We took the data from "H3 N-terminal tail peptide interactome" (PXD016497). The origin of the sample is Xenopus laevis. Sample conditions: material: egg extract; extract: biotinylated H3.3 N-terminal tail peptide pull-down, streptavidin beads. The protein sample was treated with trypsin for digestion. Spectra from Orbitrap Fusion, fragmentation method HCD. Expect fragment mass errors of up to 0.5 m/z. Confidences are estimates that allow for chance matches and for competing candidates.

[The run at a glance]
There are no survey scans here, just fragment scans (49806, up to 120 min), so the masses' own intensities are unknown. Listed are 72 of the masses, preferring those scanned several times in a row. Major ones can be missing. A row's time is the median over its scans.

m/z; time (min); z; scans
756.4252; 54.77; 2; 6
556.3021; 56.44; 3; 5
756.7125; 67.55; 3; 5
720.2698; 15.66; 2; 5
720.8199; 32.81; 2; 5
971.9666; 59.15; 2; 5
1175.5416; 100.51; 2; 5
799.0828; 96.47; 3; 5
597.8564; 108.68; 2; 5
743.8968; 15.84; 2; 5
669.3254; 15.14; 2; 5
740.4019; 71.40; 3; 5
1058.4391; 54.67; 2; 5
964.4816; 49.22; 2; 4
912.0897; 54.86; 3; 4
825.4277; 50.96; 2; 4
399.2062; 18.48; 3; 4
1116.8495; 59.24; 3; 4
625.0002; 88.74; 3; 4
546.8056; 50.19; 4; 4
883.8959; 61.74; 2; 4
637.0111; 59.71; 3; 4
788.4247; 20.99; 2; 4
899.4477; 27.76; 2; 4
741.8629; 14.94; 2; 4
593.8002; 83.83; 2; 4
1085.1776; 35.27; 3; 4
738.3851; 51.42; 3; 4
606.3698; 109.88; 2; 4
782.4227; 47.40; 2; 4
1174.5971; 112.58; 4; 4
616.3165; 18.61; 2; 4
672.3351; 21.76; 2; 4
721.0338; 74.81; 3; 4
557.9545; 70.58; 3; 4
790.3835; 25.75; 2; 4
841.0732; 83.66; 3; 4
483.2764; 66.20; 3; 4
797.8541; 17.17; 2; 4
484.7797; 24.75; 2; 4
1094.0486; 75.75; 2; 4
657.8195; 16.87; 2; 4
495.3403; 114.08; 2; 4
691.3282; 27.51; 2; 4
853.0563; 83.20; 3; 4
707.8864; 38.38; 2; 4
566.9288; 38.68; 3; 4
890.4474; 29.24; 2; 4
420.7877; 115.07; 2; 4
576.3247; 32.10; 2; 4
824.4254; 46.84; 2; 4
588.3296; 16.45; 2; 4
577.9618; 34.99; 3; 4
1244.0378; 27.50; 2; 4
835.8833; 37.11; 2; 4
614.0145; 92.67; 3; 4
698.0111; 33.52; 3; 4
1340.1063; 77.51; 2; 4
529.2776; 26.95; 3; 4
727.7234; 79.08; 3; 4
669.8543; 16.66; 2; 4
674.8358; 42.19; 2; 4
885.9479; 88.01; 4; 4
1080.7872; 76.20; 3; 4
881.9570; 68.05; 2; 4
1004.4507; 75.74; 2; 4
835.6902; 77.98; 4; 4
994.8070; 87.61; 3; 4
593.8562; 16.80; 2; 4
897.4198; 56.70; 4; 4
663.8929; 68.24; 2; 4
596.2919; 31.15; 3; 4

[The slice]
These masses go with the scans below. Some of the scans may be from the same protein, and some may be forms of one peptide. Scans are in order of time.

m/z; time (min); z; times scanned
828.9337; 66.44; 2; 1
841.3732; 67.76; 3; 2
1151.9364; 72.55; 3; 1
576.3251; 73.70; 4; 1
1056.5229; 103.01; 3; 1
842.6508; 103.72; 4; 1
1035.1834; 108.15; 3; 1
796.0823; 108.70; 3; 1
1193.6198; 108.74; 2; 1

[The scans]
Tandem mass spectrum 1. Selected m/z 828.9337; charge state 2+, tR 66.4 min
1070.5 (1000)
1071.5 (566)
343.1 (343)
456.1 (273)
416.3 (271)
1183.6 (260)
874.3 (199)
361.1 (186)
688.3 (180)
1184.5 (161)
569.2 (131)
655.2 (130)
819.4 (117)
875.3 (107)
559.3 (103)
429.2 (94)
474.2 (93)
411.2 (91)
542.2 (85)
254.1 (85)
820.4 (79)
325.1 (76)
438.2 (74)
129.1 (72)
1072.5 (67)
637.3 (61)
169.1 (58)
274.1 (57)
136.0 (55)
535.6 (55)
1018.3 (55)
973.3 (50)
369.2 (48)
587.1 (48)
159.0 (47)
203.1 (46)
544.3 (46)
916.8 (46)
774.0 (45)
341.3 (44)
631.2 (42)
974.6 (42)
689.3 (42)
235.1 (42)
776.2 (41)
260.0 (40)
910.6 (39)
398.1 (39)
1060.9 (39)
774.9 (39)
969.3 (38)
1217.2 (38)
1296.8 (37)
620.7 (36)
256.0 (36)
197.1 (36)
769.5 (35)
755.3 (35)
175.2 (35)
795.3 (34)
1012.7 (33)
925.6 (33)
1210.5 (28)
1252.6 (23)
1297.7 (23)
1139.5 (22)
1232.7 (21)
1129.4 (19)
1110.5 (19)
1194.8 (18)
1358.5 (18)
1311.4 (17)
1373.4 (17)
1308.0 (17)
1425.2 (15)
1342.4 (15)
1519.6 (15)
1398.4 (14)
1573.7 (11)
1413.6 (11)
Marked peaks:
- y1-H2O, 129.1
- immonium W, 159.0
- a2, 175.2
- b2, 203.1
- b3, 260.0
- b4-H2O, 343.1
- b4, 361.1
- y4, 416.3
- y8-H2O++ or y8-NH3++, 429.2
- b5-H2O, 456.1
- b5, 474.2
- y5, 544.3
- a6, 559.3
- b6-H2O, 569.2
- b6, 587.1
- y7, 688.3
- y7 isotope, 689.3
- y8, 874.3
- y8 isotope, 875.3
- y10, 1070.5
- y10 isotope, 1071.5
- y11, 1183.6
- y11 isotope, 1184.5
- y12, 1296.8
- y12 isotope, 1297.7
Best candidate: SDGTILPVWGSQPTAK (prob. 0.99)
Protein: Disks large-associated protein 5 isoform X1 (dlgap5.S, A0A8J0TQ27)

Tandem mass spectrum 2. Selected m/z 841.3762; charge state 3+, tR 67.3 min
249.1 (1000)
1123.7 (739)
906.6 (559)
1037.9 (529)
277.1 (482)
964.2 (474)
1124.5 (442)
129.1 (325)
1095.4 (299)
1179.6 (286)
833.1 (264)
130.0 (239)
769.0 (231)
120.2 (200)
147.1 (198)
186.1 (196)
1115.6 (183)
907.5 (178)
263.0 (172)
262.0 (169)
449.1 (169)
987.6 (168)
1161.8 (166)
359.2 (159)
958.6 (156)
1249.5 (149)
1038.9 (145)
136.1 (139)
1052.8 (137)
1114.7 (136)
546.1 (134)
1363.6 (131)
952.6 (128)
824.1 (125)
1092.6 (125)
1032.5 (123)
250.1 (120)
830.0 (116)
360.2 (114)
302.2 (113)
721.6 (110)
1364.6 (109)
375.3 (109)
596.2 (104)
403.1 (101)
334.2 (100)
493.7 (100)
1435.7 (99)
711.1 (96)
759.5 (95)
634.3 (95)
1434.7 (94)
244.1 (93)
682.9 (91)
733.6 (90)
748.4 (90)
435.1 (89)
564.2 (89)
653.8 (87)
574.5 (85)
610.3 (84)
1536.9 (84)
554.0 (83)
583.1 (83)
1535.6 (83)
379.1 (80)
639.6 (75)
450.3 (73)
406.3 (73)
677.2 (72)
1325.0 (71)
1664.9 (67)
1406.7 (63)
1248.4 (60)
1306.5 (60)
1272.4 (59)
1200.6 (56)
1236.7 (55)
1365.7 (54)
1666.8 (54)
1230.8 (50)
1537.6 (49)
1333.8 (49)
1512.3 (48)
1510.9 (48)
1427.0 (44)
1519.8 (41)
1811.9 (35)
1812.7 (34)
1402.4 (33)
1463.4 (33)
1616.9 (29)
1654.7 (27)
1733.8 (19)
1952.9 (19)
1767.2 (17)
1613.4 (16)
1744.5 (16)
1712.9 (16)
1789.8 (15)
Marked peaks:
- y1-H2O, 129.1
- y1, 147.1
- a2, 249.1
- y2, 262.0
- b2, 277.1
- b3, 334.2
- y3, 375.3
- b4, 449.1
- b5, 596.2
- b6, 711.1
- y13-H2O++, 759.5
- y14++, 833.1
- y15++, 906.6
- y16++, 964.2
- y8-H2O, 1032.5
- y17++, 1037.9
- y18++, 1095.4
- y19-H2O++, 1114.7
- y19++, 1123.7
- y10, 1249.5
- y11, 1363.6
- y11 isotope, 1364.6
- y12, 1434.7
- y12 isotope, 1435.7
- y13, 1535.6
- y14, 1664.9
- b15, 1733.8
- y15, 1811.9
- y15 isotope, 1812.7
Best candidate: FEGDFDFETANAQFNREELDK (prob. 0.99)
Protein: Protein LSM14 homolog B-A (lsm14b-a, Q68FI1)

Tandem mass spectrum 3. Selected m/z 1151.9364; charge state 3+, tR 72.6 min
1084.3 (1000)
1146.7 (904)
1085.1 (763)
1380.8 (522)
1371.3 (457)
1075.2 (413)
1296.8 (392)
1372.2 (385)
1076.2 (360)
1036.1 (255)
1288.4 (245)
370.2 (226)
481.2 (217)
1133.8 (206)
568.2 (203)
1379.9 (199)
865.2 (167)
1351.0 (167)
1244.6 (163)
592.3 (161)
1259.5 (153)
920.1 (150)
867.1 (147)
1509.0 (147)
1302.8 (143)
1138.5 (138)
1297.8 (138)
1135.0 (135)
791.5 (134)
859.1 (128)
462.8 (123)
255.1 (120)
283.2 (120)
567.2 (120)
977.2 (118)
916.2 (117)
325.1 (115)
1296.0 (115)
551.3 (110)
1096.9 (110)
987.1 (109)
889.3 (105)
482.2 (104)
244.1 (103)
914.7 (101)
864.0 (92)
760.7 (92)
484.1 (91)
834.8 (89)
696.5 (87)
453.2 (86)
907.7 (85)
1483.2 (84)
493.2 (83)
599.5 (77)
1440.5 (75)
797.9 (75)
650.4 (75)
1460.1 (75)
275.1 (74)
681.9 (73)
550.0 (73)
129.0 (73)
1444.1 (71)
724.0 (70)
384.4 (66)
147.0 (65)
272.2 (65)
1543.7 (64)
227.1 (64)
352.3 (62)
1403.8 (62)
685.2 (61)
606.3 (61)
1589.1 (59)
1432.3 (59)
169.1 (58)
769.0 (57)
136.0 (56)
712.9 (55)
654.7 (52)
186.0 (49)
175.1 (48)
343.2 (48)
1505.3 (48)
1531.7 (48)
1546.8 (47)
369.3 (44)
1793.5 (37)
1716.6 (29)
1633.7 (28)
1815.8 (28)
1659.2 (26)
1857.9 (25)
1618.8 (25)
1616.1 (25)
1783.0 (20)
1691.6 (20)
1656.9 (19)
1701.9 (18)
Marked peaks:
- y1, 175.1
- y2-NH3, 255.1
- y2, 272.2
- a4, 325.1
- y3-NH3, 352.3
- y3, 369.3
- a5, 453.2
- y7++, 462.8
- b5, 481.2
- b6-NH3, 551.3
- b6, 568.2
- b7, 696.5
- y12++, 712.9
- y18++, 987.1
- y20-H2O++, 1075.2
- y20++, 1084.3
- y21++, 1133.8
- y24++, 1296.0
- y26++, 1379.9
- y27++, 1444.1
- y14-H2O, 1618.8
Best candidate: [-17.0265]-QSGPQSQPAPLNVPPPAAPVLGTINDENRRPPR (prob. 0.90)
Protein: Protein LSM14 homolog B-A (lsm14b-a, Q68FI1)

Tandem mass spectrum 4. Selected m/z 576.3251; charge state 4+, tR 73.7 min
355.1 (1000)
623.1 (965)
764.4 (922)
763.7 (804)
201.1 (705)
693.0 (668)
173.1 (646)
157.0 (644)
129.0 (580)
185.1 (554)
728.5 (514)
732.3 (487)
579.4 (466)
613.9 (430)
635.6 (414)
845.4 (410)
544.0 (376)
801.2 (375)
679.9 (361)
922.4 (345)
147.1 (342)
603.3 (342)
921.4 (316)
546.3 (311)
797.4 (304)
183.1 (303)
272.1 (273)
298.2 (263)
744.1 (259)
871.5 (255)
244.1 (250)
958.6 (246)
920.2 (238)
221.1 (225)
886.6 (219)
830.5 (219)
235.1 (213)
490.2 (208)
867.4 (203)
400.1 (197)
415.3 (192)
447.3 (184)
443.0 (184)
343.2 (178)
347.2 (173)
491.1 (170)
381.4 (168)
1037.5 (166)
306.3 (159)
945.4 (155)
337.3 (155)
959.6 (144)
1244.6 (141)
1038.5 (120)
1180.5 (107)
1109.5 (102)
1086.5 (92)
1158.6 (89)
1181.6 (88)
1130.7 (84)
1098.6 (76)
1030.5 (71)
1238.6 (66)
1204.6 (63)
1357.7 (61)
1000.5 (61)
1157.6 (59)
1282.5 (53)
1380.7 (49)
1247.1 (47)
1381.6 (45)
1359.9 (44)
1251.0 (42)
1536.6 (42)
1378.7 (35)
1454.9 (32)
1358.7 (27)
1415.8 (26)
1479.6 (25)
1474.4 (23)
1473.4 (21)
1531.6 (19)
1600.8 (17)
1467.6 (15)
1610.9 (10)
Marked peaks:
- y1-H2O, 129.0
- y1, 147.1
- a2, 157.0
- b2, 185.1
- b3, 298.2
- y10++, 544.0
- y4, 546.3
- y11++, 579.4
- b6, 603.3
- y12++, 623.1
- y13++, 679.9
- y6, 732.3
- y14++, 744.1
- y15++, 801.2
- y7, 845.4
- y18++, 921.4
- b9, 945.4
- y8, 958.6
- y8 isotope, 959.6
- y10, 1086.5
- y11, 1157.6
- y12, 1244.6
- y13, 1357.7
- y13 isotope, 1358.7
- y15, 1600.8
Best candidate: ALLYAAVNELSAGALLADDRKK (prob. 0.99)
Protein: Tetratricopeptide repeat protein 37 (ttc37, Q6DFB8)

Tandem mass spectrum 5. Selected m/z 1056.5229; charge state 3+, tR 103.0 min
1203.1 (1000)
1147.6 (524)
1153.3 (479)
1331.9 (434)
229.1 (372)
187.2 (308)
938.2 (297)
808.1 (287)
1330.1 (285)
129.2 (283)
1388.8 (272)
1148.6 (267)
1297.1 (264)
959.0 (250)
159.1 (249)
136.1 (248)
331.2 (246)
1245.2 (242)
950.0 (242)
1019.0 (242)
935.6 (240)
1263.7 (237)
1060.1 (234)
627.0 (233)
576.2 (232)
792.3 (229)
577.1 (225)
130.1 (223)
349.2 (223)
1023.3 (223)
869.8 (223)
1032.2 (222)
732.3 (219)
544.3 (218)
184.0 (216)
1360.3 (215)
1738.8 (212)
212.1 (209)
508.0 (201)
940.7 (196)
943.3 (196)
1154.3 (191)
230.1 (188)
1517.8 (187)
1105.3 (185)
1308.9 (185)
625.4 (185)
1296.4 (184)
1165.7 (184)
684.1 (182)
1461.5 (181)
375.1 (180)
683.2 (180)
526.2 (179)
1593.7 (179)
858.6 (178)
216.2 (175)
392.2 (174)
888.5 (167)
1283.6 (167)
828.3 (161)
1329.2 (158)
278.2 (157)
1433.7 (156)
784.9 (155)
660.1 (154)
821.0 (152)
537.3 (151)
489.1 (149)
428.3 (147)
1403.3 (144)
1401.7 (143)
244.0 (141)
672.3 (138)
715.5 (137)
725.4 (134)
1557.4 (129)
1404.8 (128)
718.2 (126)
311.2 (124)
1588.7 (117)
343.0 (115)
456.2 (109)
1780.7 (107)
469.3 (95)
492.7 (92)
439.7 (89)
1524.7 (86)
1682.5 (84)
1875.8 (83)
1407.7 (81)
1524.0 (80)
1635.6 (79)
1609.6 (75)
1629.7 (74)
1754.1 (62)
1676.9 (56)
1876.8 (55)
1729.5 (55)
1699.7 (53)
Marked peaks:
- y1-H2O, 129.2
- immonium Y, 136.1
- immonium W, 159.1
- b2-NH3, 212.1
- b2, 229.1
- b3, 392.2
- b4-NH3, 489.1
- y4, 537.3
- y8, 935.6
- y10, 1147.6
- y10 isotope, 1148.6
- y21++, 1153.3
- y22++, 1203.1
- y23++, 1296.4
- y24++, 1331.9
- y25++, 1388.8
- y12, 1404.8
- y13, 1517.8
- y14-NH3, 1629.7
- y17, 1875.8
- y17 isotope, 1876.8
Best candidate: NNYNAWVFIGLAASELEQPDQAQAAYRK (prob. 0.99)
Protein: Tetratricopeptide repeat protein 37 (ttc37, Q6DFB8)

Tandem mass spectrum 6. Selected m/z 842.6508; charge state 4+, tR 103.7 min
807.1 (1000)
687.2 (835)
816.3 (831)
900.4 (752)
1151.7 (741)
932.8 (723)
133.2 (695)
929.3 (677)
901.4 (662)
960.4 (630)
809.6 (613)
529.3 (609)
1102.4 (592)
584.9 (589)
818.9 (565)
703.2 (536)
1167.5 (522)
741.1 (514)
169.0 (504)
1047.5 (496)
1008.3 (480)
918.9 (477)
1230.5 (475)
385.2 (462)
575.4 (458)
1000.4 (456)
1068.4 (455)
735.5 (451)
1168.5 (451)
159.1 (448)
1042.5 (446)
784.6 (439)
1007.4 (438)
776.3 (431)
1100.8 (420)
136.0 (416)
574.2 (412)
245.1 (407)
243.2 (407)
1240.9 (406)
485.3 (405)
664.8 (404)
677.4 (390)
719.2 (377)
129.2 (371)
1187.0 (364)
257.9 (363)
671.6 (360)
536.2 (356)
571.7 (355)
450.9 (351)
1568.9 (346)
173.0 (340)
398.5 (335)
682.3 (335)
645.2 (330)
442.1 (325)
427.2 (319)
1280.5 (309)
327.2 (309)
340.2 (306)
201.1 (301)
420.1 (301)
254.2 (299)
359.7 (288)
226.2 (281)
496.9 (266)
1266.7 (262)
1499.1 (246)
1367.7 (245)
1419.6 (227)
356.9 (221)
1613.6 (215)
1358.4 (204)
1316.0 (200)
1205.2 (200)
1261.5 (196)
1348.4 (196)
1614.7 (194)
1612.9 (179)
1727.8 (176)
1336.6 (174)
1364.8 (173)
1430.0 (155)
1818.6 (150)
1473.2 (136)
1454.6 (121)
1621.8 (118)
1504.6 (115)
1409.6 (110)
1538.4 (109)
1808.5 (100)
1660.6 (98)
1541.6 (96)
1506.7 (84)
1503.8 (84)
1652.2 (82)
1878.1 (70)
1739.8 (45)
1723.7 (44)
Marked peaks:
- immonium Y, 136.0
- immonium W, 159.1
- b4, 427.2
- b8++, 450.9
- b5, 574.2
- b12++, 677.4
- y15++, 807.1
- b8, 900.4
- y17++, 929.3
- y19++, 1008.3
- b10, 1068.4
- b21++ or y20++, 1100.8
- y10 or b11, 1167.5
- b12-NH3, 1336.6
- y12, 1367.7
- b29-H2O++, 1538.4
- y14, 1541.6
- y29++, 1613.6
Best candidate: AAHFFPDNPAVWASLMAACEAENTASYLNKK (prob. 0.90)
Protein: Tetratricopeptide repeat protein 37 (ttc37, Q6DFB8)

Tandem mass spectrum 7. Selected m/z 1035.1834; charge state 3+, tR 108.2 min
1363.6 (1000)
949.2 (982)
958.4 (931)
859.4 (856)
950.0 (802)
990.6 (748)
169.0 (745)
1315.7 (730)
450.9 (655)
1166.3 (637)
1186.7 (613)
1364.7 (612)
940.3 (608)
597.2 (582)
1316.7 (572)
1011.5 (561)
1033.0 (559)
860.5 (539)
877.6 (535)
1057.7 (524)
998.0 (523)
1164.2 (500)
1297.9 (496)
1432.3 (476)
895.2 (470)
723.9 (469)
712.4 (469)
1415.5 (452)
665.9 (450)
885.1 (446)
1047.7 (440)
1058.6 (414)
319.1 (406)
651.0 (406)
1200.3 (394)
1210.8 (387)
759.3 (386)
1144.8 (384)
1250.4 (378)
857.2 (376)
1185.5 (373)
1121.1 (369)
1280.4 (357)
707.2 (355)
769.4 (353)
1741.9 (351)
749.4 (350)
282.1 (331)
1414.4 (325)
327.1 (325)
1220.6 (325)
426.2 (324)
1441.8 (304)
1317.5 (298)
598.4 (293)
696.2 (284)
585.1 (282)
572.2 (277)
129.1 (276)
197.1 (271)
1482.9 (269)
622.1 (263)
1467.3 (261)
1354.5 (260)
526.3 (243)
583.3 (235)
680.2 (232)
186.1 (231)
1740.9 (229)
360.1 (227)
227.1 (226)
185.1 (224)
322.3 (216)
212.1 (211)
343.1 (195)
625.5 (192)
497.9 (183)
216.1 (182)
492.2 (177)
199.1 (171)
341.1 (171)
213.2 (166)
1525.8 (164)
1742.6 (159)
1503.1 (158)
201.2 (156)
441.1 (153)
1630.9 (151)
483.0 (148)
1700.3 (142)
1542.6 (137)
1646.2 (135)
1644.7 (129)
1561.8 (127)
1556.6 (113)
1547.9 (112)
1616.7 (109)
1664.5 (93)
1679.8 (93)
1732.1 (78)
Marked peaks:
- b2, 186.1
- y2, 322.3
- y4, 526.3
- b5, 572.2
- y5, 597.2
- y5 isotope, 598.4
- y6, 712.4
- y7, 859.4
- y7 isotope, 860.5
- b17++, 895.2
- y8, 958.4
- b9 or y18++, 1011.5
- y9, 1057.7
- y9 isotope, 1058.6
- y10, 1186.7
- y11, 1315.7
- y11 isotope, 1316.7
- b13, 1363.6
- b13 isotope, 1364.7
- y13-NH3, 1525.8
- y13, 1542.6
- b15, 1561.8
- y15, 1740.9
Best candidate: GKQEEPNVEAPALPTQVEEVVFDAGFFR (prob. 0.99)
Protein: Disks large-associated protein 5 isoform X1 (dlgap5.S, A0A8J0TQ27)

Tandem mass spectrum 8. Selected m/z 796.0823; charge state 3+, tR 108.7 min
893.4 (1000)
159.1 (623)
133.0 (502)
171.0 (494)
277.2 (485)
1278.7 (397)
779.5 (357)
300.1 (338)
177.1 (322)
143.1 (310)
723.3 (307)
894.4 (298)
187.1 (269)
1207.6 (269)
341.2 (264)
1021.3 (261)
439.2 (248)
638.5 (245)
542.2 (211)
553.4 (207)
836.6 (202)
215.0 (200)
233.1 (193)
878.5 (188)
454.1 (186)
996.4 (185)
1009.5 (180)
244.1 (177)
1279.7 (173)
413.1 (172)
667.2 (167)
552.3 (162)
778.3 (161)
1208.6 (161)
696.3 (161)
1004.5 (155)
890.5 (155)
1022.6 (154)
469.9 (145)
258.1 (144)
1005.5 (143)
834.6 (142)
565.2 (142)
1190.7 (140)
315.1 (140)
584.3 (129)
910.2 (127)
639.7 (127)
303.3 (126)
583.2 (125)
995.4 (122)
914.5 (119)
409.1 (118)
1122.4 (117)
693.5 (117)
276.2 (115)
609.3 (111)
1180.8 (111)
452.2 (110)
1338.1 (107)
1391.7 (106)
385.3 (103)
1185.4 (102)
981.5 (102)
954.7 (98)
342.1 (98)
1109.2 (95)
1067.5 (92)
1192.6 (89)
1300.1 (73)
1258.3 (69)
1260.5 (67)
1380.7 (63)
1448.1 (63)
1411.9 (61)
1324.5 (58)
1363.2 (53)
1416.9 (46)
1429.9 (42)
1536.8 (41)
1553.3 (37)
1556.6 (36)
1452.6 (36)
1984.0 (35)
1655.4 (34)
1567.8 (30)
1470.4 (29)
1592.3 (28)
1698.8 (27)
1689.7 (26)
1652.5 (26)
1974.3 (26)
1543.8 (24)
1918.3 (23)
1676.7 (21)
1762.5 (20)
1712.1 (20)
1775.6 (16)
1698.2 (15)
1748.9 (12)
Marked peaks:
- a2, 143.1
- immonium W, 159.1
- b2, 171.0
- y2-H2O, 258.1
- y2, 276.2
- b3, 300.1
- b4, 413.1
- y3, 439.2
- b5, 542.2
- y4, 552.3
- y12++, 696.3
- y6, 723.3
- y7, 836.6
- y8, 893.4
- y8 isotope, 894.4
- b9, 995.4
- y9-NH3, 1004.5
- y10, 1207.6
- y10 isotope, 1208.6
- y11, 1278.7
- y11 isotope, 1279.7
- y12, 1391.7
Best candidate: AVEIEPDQLLAWQGLGNLYEK (prob. 0.99)
Protein: Tetratricopeptide repeat protein 37 (ttc37, Q6DFB8)

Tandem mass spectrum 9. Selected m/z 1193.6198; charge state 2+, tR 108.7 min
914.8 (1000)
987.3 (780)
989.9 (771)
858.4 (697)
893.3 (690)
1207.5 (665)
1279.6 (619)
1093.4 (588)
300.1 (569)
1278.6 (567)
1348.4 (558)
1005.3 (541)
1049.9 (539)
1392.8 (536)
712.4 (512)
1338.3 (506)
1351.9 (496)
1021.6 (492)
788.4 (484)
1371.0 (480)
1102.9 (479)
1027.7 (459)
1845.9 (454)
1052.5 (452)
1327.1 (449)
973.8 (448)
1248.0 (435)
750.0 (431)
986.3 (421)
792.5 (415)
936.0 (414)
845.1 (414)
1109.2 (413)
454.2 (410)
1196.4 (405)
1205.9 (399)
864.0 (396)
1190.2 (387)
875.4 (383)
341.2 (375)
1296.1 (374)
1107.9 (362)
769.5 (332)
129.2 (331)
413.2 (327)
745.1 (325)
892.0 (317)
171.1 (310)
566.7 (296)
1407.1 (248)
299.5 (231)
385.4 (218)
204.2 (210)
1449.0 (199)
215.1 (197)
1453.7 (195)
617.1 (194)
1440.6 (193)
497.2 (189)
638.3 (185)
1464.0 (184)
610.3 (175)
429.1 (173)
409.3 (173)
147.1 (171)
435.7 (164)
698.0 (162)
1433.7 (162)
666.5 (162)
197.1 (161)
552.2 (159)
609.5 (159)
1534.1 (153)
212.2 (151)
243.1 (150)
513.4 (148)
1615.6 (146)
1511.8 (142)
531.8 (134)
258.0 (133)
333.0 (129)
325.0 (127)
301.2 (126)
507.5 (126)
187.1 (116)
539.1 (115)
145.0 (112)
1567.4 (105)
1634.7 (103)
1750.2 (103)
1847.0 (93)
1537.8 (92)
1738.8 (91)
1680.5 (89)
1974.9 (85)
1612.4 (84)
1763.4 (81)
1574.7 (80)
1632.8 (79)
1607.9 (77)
The same neutral mass as scan 8, in a different charge state and at about the same time. The peaks in common include scan 8's b2, b3, b4, y4, y8, y10 and y11.
Marked peaks:
- y1, 147.1
- b2, 171.1
- y2-H2O, 258.0
- b3, 300.1
- b4, 413.2
- y4, 552.2
- y8, 893.3
- y17++, 987.3
- y9, 1021.6
- y10, 1207.5
- y11, 1278.6
- y14, 1632.8
Best candidate: AVEIEPDQLLAWQGLGNLYEK (prob. 0.99)
Protein: Tetratricopeptide repeat protein 37 (ttc37, Q6DFB8)

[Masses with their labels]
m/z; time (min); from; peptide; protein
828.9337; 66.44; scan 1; SDGTILPVWGSQPTAK; dlgap5.S
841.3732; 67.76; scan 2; FEGDFDFETANAQFNREELDK; lsm14b-a
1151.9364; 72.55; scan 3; [-17.0265]-QSGPQSQPAPLNVPPPAAPVLGTINDENRRPPR; lsm14b-a
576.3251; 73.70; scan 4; ALLYAAVNELSAGALLADDRKK; ttc37
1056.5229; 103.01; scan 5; NNYNAWVFIGLAASELEQPDQAQAAYRK; ttc37
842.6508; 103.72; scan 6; AAHFFPDNPAVWASLMAACEAENTASYLNKK; ttc37
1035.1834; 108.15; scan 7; GKQEEPNVEAPALPTQVEEVVFDAGFFR; dlgap5.S
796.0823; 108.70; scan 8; AVEIEPDQLLAWQGLGNLYEK; ttc37
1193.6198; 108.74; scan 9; AVEIEPDQLLAWQGLGNLYEK; ttc37

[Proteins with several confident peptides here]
- Scans 1 and 7: 2 peptides of Disks large-associated protein 5 isoform X1 (dlgap5.S, A0A8J0TQ27). These scans cover residues 142-157 and 632-659 of its 871 residues.
- Scans 2 and 3: 2 peptides of Protein LSM14 homolog B-A (lsm14b-a, Q68FI1). These scans cover residues 226-258 and 286-306 of its 422 residues.
- Scans 4, 5, 6, 8 and 9: 4 peptides of Tetratricopeptide repeat protein 37 (ttc37, Q6DFB8). These scans cover residues 38-86, 1232-1253 and 1262-1292 of its 1564 residues.